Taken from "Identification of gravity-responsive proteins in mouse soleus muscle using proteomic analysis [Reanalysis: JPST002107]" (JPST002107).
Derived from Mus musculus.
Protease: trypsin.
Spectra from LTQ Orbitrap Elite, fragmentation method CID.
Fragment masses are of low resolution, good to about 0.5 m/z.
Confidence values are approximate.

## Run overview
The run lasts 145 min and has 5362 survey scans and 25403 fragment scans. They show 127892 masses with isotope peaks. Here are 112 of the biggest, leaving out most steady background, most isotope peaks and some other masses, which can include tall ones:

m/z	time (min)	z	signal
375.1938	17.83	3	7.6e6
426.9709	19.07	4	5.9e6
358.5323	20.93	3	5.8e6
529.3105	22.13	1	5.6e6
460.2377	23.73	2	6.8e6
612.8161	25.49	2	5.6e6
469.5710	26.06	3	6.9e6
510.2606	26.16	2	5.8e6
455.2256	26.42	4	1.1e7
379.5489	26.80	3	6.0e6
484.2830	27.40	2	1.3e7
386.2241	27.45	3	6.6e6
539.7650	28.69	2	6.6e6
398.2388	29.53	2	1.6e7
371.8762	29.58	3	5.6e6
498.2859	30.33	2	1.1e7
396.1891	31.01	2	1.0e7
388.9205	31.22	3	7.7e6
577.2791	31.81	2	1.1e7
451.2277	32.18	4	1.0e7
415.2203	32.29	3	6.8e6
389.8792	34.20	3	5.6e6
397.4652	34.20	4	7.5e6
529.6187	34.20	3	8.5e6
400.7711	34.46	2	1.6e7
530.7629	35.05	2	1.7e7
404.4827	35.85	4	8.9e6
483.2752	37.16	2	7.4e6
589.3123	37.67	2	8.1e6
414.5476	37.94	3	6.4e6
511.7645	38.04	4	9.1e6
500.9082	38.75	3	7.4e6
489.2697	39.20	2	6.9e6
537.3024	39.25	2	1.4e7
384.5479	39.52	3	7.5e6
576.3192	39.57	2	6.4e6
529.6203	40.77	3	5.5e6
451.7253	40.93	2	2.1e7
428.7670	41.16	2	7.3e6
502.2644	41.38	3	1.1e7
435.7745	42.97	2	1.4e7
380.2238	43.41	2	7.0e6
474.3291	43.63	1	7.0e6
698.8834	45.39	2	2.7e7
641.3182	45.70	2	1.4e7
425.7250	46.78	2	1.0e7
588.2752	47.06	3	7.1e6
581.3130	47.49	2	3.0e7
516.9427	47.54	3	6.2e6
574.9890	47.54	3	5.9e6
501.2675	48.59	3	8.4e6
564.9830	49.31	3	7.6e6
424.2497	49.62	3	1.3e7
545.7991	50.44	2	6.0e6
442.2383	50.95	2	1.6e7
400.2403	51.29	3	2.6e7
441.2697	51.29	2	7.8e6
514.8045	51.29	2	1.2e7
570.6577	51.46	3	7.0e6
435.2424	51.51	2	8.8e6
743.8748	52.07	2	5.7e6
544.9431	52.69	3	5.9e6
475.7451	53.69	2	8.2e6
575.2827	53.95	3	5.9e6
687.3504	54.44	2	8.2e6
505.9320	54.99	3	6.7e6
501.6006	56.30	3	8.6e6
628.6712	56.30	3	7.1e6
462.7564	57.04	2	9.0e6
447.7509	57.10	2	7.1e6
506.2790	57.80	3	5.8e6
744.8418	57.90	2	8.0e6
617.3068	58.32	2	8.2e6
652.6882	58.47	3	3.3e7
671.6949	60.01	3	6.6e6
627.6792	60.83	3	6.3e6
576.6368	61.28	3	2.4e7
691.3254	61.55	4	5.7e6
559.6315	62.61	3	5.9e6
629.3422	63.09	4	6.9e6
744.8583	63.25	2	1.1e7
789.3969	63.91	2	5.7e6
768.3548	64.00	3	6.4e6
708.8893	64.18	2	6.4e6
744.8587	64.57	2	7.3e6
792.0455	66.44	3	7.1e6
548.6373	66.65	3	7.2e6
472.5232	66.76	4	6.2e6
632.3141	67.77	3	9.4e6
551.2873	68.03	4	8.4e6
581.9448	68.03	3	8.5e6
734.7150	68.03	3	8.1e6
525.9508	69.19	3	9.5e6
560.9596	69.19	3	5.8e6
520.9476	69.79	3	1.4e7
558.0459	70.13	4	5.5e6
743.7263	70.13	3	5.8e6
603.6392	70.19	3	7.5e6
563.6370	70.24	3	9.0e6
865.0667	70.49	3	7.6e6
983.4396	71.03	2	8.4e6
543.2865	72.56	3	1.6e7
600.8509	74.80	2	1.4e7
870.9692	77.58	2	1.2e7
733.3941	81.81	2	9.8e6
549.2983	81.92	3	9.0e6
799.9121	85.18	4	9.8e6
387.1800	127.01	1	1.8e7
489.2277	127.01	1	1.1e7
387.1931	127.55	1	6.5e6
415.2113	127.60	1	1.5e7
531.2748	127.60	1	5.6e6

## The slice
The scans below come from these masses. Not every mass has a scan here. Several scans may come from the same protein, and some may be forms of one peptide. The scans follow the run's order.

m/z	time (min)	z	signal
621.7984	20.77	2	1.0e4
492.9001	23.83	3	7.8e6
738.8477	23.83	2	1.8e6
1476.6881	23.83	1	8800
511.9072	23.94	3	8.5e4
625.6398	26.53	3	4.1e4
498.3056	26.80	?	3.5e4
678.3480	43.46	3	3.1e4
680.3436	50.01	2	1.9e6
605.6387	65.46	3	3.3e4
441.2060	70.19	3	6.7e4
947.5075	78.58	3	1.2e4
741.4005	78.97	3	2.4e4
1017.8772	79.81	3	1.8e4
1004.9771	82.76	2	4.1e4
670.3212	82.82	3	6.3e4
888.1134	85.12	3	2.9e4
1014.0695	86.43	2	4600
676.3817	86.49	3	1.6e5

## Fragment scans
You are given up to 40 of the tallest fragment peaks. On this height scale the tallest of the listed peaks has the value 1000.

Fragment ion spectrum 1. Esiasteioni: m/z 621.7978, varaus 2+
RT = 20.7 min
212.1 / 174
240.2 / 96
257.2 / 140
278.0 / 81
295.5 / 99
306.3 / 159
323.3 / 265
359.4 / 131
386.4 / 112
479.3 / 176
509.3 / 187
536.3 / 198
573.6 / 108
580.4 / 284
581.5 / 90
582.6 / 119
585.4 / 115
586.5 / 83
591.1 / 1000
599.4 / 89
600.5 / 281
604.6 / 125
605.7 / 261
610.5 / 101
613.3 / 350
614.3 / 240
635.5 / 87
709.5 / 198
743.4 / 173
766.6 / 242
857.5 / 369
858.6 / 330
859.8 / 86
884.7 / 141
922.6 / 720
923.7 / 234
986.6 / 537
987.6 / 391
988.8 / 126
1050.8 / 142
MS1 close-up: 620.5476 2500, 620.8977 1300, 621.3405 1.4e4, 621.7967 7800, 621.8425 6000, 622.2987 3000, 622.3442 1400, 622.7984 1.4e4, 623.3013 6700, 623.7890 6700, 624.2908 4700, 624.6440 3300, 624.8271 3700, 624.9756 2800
Peak assignments:
509.3	y4
580.4	y5
743.4	y6
857.5	y7
986.6	y8
257.2	b2
386.4	b3
240.2	b2-NH3
613.3	precursor-H2O^2+
581.5	y5 iso1
987.6	y8 iso1
Proposed sequence: AK[+57.0215]ENYAGNYR
Conf.: favoured
Close rivals: [+57.0215]-AKENYAGNYR, outside chance
Localization is not certain.

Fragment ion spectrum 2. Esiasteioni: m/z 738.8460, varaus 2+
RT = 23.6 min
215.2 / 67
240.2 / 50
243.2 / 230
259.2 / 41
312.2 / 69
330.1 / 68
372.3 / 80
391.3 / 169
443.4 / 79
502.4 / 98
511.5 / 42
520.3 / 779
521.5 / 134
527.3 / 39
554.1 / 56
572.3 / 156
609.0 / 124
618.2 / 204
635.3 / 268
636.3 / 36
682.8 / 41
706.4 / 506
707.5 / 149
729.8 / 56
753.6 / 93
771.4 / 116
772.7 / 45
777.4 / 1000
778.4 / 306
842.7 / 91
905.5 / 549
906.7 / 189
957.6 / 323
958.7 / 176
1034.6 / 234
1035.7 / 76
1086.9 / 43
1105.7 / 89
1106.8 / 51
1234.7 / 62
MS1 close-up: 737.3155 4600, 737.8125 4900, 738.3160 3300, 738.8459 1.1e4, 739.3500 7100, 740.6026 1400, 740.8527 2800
Peak assignments:
391.3	y3
520.3	y4
635.3	y5
706.4	y6
777.4	y7
905.5	y8
1034.6	y9
1105.7	y10
1234.7	y11
618.2	y11^2+
243.2	b2
372.3	b3
443.4	b4
572.3	b5
771.4	b7
957.6	b9
502.4	y4-H2O
609.0	y11-H2O^2+
753.6	b7-H2O
215.2	a2
521.5	y4 iso1
636.3	y5 iso1
707.5	y6 iso1
778.4	y7 iso1
906.7	y8 iso1
958.7	b9 iso1
1035.7	y9 iso1
1106.8	y10 iso1
Proposed sequence: LEEAEKAADESER
Conf.: secure

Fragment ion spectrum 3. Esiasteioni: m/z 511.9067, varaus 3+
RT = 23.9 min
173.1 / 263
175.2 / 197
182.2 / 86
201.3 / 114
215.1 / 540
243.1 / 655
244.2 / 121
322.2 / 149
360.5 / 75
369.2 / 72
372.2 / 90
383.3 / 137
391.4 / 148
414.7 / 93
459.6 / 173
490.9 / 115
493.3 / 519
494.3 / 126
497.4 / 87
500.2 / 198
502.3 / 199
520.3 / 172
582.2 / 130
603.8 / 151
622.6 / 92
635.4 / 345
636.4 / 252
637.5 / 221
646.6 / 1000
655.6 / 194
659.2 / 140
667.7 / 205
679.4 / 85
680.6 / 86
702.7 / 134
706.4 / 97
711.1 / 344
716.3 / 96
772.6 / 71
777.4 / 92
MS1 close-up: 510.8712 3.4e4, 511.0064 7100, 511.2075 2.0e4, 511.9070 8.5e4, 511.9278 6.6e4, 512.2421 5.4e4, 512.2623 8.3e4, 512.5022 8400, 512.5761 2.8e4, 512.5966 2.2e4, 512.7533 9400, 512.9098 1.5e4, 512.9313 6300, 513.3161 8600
Peak assignments: none made
Proposed sequence: unassigned

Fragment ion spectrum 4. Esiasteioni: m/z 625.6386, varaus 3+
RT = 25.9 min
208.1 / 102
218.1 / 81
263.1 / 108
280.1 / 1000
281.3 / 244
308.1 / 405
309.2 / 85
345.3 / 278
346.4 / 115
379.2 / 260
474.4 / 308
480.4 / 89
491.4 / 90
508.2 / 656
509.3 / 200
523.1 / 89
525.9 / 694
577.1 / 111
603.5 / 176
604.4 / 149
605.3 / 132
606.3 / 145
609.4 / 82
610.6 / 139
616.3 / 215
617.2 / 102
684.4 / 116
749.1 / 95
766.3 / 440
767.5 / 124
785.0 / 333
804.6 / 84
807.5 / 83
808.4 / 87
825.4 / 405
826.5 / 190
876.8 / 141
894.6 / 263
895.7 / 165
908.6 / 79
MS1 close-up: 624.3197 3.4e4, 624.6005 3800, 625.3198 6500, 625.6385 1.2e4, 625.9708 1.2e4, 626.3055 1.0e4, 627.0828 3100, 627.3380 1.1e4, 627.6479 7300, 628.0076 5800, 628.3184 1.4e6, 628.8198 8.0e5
Peak assignments:
345.3	y3
474.4	y4
603.5	y5
766.3	y6
894.6	y7
525.9	y8^2+
684.4	y11^2+
749.1	y12^2+
308.1	b2
379.2	b3
508.2	b4
825.4	b7
491.4	b8^2+
280.1	a2
509.3	b4 iso1
767.5	y6 iso1
826.5	b7 iso1
895.7	y7 iso1
Proposed sequence: [+57.0215]-HIAEDSDRKYEEVAR
Conf.: favoured
Close rivals: H[+57.0215]IAEDSDRKYEEVAR, outside chance
Localization is not certain.

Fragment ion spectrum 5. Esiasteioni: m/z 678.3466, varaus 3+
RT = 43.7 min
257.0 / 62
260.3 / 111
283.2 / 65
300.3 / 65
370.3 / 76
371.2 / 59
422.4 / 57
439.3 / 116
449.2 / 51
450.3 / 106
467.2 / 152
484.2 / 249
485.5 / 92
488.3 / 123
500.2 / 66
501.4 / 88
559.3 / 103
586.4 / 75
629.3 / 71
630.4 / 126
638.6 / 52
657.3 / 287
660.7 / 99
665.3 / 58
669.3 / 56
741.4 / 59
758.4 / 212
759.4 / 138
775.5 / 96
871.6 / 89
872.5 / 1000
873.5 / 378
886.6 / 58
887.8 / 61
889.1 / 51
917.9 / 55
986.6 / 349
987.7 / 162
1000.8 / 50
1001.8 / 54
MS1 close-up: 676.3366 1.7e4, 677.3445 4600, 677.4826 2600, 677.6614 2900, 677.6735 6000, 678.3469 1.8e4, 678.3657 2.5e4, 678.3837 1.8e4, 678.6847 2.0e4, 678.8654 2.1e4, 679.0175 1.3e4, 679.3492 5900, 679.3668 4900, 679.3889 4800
Peak assignments:
260.3	y2
501.4	y4
630.4	y5
871.6	y7
889.1	y14^2+
257.0	b2
500.2	b4
370.3	y3-H2O
758.4	b6 or y6
Proposed sequence: [+57.0215]-AQKDEEKM[+15.9949]EIQEIQLK
Conf.: favoured

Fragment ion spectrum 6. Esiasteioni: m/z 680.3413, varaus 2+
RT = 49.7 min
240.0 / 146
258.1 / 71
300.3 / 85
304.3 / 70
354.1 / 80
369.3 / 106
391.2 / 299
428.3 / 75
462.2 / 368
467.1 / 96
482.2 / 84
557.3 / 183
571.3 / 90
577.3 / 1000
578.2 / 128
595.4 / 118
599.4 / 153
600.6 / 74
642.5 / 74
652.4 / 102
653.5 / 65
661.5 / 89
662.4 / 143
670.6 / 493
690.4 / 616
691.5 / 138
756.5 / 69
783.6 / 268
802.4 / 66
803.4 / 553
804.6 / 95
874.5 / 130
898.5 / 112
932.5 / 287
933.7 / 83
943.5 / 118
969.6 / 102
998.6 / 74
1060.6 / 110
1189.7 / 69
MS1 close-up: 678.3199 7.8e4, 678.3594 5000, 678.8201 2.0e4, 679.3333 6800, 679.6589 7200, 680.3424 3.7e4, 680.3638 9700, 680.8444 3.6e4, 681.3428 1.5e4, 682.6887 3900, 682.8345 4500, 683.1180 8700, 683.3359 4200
Peak assignments:
304.3	y2
391.2	y3
462.2	y4
577.3	y5
690.4	y6
803.4	y7
932.5	y8
1060.6	y9
1189.7	y10
595.4	y10^2+
300.3	b3
428.3	b4
557.3	b5
783.6	b7
898.5	b8
969.6	b9
652.4	b6-H2O
642.5	a6
578.2	y5 iso1
691.5	y6 iso1
933.7	y8 iso1
Proposed sequence: VAEQELLDASER
Conf.: secure

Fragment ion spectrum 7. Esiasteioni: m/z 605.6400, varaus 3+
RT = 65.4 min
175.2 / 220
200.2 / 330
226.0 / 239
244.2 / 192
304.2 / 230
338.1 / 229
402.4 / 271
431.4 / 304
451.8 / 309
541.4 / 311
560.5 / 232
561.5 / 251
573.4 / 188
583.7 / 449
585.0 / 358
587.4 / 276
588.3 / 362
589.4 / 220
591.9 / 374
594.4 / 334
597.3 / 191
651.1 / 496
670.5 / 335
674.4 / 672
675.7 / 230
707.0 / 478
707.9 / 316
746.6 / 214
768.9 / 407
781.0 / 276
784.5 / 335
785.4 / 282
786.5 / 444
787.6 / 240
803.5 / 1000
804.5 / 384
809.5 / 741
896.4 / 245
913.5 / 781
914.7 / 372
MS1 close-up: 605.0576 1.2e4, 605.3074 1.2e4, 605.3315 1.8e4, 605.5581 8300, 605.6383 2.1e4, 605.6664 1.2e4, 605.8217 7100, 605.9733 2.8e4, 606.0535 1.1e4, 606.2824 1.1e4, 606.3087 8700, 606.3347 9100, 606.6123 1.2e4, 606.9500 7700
Peak assignments:
175.2	y1
431.4	y3
560.5	y4
674.4	y5
803.5	y6
402.4	y6^2+
451.8	y7^2+
573.4	y9^2+
541.4	b4
670.5	b5
784.5	b6
913.5	b7
804.5	y6 iso1
914.7	b7 iso1
Proposed sequence: [+43.0058]-VRELENEVENEQKR
Conf.: favoured

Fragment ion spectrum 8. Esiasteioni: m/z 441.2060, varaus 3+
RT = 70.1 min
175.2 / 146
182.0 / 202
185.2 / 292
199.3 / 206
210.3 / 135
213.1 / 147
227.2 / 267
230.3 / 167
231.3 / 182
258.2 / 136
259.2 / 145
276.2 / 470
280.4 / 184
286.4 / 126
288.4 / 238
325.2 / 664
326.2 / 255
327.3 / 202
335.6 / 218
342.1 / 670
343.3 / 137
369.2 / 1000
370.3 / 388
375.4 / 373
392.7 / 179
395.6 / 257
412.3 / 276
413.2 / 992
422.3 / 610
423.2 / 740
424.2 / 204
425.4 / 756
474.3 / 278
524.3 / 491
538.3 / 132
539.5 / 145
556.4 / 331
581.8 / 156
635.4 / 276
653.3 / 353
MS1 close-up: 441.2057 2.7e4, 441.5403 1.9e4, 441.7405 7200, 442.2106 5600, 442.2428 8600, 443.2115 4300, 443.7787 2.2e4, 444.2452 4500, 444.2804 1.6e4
Peak assignments:
175.2	y1
288.4	y2
425.4	y3
556.4	y4
335.6	y5^2+
392.7	y6^2+
474.3	y7^2+
524.3	y8^2+
276.2	b2
538.3	b4
653.3	b5
Proposed sequence: C[+57.0215]DVYDIMHLR
Conf.: secure

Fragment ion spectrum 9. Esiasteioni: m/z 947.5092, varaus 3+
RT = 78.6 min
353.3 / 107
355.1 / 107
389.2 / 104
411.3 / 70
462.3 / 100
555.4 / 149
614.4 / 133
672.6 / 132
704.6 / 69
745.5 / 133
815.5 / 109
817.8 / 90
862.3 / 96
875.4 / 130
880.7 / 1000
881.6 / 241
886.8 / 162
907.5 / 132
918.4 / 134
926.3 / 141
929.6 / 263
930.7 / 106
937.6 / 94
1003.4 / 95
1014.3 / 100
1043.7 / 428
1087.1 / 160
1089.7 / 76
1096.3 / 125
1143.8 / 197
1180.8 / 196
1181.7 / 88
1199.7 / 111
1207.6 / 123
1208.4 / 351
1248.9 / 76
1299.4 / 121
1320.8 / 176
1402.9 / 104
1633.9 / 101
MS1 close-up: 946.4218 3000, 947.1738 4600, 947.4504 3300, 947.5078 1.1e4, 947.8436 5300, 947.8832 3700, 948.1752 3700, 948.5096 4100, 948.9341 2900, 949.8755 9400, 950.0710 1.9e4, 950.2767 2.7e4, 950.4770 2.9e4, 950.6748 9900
Peak assignments:
745.5	y6
1089.7	y9
886.8	y15^2+
937.6	y16^2+
1043.7	y18^2+
1087.1	y19^2+
1143.8	y20^2+
1208.4	y21^2+
1320.8	y23^2+
880.7	y23^3+
555.4	b5
614.4	y5-H2O
1096.3	b20-H2O^2+
Proposed sequence: TVPKEISPDTTLLDLQNN[+0.9840]DISELRK
Conf.: uncertain
Close rivals: TVPKEISPDTTLLDLQN[+0.9840]NDISELRK, uncertain; TVPKEISPDTTLLDLQ[+0.9840]NNDISELRK, outside chance
Localization is not certain.

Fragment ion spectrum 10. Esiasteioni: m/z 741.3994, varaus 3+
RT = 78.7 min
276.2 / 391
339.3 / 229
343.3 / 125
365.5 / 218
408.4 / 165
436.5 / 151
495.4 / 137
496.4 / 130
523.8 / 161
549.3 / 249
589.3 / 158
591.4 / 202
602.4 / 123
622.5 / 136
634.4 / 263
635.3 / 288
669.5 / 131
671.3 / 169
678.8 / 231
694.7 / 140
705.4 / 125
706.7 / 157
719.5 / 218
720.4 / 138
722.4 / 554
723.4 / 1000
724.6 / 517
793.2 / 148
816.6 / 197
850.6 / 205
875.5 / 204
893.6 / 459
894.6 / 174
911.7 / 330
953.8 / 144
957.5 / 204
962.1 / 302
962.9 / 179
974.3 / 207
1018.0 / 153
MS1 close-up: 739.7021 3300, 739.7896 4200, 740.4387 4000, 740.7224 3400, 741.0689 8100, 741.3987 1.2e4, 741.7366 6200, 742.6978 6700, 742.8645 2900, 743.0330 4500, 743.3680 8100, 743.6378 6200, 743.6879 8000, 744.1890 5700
Peak assignments:
276.2	y2
591.4	y4
793.2	y13^2+
893.6	y15^2+
962.1	y16^2+
Proposed sequence: AVQHSNVVINLIGREWETR with an M+1 precursor
Conf.: uncertain
Close rivals: AVQHSNVVIN[+0.9840]LIGREWETR, outside chance; AVQHSN[+0.9840]VVINLIGREWETR, outside chance

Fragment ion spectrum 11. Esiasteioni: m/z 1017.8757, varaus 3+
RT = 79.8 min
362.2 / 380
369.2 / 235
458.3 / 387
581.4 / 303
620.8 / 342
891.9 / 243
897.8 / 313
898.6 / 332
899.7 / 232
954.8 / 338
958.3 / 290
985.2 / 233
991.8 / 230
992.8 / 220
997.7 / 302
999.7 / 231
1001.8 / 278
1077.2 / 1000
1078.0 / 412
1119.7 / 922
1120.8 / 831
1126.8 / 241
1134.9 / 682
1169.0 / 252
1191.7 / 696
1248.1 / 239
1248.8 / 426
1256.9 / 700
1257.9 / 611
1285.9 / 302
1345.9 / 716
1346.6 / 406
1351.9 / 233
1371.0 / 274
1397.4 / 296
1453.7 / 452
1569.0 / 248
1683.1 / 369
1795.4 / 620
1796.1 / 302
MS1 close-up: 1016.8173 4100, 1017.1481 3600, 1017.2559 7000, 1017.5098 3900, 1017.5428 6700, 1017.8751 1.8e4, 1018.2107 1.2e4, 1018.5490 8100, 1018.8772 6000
Peak assignments:
362.2	y3
1371.0	y12
1191.7	y21^2+
1248.1	y22^2+
985.2	y26^3+
898.6	b8
1569.0	b14
1345.9	b24^2+
1453.7	b26^2+
1001.8	y9-H2O
891.9	y8 or b24-H2O^3+
897.8	b24^3+ or b16^2+
899.7	b8 iso1
Proposed sequence: VAEQELLDASERVQLLHTQN[+0.9840]TSLINTK
Conf.: uncertain
Close rivals: VAEQELLDASERVQLLHTQ[+0.9840]NTSLINTK, outside chance; VAEQELLDASERVQLLHTQNTSLIN[+0.9840]TK, outside chance
Localization is not certain.

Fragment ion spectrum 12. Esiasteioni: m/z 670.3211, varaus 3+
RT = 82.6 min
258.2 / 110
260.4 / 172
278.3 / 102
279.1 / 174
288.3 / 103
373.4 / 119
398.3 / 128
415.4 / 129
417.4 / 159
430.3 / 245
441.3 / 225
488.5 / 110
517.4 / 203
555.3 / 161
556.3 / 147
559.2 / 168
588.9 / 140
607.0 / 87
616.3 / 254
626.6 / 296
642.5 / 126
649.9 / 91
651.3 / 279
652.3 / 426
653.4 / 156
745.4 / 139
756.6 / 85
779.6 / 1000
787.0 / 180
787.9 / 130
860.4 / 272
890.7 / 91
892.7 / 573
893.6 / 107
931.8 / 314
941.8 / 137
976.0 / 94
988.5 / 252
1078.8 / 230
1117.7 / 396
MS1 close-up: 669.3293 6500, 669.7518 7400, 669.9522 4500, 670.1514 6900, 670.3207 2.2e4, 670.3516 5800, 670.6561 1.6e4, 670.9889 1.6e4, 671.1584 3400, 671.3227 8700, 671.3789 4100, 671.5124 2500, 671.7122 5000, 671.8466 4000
Peak assignments:
260.4	y2
373.4	y3
517.4	y5
779.6	y7
892.7	y8
1078.8	y10
616.3	b6
745.4	b7
860.4	b8
988.5	b10
1117.7	b11
559.2	b11^2+
931.8	b18^2+
607.0	b12-H2O^2+
430.3	y4 or b4
893.6	y8 iso1
Proposed sequence: RSGEGQ[+0.9840]EDAGELDFSGLLK
Conf.: probable

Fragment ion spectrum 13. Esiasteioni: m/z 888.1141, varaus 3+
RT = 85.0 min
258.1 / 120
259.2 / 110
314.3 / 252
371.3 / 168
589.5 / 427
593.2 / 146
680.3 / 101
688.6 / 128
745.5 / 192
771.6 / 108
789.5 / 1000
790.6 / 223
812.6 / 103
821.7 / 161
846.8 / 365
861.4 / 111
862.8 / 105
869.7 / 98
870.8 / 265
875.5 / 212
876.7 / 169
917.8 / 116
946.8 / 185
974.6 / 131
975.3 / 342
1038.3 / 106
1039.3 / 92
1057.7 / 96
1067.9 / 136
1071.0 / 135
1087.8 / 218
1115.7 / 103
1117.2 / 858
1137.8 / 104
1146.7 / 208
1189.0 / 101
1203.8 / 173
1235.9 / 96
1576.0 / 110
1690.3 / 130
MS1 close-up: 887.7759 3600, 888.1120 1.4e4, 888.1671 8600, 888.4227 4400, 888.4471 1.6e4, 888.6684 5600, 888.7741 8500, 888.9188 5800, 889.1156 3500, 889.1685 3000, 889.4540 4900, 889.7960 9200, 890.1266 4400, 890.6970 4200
Peak assignments: none made
Proposed sequence: unidentified

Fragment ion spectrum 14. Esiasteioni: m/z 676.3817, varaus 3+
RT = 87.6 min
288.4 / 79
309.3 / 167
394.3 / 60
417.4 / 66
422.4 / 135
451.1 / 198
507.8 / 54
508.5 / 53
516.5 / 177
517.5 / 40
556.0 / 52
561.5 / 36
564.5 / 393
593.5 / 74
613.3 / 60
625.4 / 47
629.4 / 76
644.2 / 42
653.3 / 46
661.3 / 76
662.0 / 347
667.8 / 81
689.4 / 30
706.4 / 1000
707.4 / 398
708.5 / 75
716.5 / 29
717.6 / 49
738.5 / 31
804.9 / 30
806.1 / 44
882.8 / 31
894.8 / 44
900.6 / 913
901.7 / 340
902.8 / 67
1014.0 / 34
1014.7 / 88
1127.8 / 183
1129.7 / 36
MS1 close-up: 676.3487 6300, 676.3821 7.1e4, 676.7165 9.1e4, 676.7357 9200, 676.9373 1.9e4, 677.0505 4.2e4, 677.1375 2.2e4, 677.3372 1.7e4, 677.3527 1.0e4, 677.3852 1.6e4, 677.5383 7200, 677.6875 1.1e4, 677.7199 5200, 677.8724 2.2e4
Peak assignments:
288.4	y2
417.4	y3
516.5	y4
629.4	y5
716.5	y6
593.5	b5
706.4	b6
1014.7	b9
806.1	b15^2+
689.4	b6-NH3
451.1	b8^2+ or y8^2+
564.5	y10^2+ or b10^2+
900.6	y8 or b8
1127.8	y10 or b10
517.5	y4 iso1
707.4	b6 iso1
Proposed sequence: NHLVEIPPNLPSSLVELR
Conf.: secure

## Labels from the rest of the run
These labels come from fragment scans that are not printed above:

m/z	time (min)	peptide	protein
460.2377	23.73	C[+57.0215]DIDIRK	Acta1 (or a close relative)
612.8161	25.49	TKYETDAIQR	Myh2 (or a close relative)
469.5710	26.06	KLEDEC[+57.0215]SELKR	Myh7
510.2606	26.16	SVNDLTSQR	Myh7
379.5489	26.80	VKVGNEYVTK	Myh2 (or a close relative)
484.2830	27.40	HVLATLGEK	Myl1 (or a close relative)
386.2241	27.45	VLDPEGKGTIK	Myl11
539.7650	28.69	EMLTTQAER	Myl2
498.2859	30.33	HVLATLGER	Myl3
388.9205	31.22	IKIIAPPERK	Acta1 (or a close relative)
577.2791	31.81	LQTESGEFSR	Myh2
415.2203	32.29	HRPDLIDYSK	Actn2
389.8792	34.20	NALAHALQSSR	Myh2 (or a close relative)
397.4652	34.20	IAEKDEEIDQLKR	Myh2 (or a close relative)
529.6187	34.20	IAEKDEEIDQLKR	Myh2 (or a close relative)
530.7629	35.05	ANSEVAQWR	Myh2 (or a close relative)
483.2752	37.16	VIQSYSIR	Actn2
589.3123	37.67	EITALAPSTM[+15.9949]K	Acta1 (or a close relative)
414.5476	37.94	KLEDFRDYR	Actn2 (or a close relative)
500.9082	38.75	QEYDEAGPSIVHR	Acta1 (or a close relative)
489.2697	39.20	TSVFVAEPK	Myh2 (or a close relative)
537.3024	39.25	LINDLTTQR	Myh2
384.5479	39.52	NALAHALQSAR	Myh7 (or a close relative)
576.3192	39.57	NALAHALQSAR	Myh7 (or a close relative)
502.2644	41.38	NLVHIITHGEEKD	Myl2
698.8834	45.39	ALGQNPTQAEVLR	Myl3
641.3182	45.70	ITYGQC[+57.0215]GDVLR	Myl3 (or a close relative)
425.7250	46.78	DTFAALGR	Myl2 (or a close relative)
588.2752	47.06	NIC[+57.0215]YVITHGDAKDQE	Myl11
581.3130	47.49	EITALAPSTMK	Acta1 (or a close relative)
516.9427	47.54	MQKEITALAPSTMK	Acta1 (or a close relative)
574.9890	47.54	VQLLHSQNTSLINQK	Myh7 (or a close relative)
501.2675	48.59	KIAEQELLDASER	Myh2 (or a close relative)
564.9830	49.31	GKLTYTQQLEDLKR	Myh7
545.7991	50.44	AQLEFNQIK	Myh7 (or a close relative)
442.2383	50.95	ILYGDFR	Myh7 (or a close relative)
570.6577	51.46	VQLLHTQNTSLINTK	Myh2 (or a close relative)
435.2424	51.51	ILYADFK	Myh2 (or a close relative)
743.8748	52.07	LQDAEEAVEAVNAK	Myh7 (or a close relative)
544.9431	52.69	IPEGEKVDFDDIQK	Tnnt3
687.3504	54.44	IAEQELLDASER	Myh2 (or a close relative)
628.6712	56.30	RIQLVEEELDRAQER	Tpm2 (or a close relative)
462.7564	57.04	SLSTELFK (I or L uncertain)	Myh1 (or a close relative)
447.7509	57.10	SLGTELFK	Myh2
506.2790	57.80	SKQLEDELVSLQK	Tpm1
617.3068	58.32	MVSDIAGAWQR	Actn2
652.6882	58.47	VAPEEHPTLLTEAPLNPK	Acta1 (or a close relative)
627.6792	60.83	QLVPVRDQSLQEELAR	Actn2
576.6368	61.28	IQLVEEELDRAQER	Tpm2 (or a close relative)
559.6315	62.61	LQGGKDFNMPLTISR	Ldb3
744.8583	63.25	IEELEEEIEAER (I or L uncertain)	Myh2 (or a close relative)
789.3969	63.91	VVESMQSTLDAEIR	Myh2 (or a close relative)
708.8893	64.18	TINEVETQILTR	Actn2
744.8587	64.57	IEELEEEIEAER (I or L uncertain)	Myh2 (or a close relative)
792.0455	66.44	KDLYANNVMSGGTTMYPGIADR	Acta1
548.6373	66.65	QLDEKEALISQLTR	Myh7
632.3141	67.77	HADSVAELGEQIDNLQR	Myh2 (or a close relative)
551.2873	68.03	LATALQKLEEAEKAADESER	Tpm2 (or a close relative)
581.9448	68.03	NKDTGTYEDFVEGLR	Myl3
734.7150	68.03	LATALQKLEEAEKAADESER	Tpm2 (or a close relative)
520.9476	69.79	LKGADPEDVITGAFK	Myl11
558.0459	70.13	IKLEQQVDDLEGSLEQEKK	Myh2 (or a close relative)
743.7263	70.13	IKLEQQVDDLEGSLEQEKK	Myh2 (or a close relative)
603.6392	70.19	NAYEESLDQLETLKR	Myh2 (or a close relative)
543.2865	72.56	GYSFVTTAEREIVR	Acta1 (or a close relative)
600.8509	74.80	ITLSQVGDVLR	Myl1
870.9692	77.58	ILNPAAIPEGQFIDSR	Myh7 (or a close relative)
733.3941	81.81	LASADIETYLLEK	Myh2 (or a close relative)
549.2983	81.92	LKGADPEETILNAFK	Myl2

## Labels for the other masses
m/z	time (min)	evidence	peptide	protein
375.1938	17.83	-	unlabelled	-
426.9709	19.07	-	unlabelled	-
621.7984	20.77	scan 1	AK[+57.0215]ENYAGNYR (uncertain)	Mybpc1, if the peptide is right
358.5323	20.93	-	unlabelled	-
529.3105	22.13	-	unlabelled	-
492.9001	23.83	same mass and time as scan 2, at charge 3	LEEAEKAADESER	Tpm2 (or a close relative)
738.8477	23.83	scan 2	LEEAEKAADESER	Tpm2 (or a close relative)
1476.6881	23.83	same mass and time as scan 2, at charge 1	LEEAEKAADESER	Tpm2 (or a close relative)
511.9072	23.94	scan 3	unlabelled	-
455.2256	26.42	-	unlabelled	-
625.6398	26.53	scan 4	[+57.0215]-HIAEDSDRKYEEVAR (uncertain)	Tpm2, if the peptide is right
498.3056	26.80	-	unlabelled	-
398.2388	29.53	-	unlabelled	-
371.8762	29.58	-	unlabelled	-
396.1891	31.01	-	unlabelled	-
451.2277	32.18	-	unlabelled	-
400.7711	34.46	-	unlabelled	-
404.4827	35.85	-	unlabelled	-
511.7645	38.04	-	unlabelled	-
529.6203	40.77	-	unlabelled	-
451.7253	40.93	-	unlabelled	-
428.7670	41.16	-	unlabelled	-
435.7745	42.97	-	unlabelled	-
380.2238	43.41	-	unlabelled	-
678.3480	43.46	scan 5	[+57.0215]-AQKDEEKM[+15.9949]EIQEIQLK (uncertain)	Tpm1, if the peptide is right
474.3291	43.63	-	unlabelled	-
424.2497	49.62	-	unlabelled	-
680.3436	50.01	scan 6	VAEQELLDASER	Myh4
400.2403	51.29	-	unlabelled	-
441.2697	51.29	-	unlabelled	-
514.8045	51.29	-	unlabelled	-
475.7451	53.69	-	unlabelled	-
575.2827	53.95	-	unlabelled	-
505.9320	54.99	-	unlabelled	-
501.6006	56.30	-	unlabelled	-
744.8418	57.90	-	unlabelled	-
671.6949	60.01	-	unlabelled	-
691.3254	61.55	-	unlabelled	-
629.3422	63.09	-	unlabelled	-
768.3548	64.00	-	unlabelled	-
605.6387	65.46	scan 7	[+43.0058]-VRELENEVENEQKR (uncertain)	Myh4, if the peptide is right
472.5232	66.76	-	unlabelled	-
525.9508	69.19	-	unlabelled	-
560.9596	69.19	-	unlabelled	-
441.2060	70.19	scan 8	C[+57.0215]DVYDIMHLR	Ndufa9
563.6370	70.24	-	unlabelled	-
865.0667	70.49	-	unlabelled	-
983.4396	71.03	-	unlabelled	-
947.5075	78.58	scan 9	TVPKEISPDTTLLDLQNN[+0.9840]DISELRK (site uncertain)	Bgn
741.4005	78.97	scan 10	AVQHSNVVINLIGREWETR with an M+1 precursor (modification uncertain)	Ndufa9
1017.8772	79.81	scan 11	VAEQELLDASERVQLLHTQN[+0.9840]TSLINTK (only a guess)	Myh4, if the peptide is right
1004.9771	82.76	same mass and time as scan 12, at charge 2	RSGEGQ[+0.9840]EDAGELDFSGLLK	Mybpc1
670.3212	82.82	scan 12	RSGEGQ[+0.9840]EDAGELDFSGLLK	Mybpc1
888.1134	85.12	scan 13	unlabelled	-
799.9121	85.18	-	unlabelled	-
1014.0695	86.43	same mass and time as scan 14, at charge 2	NHLVEIPPNLPSSLVELR	Bgn
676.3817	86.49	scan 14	NHLVEIPPNLPSSLVELR	Bgn
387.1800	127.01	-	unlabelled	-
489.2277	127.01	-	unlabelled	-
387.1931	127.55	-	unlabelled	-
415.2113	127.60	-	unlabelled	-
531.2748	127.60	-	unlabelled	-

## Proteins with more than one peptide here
- Scans 8 and 10: 2 peptides of NADH dehydrogenase [ubiquinone] 1 alpha subcomplex subunit 9, mitochondrial (Ndufa9, Q9DC69). These scans cover residues 86-95 and 119-137 of its 377 residues.
- Scans 9 and 14: 2 peptides of Biglycan (Bgn, P28653). These scans cover residues 84-108 and 149-166 of its 369 residues.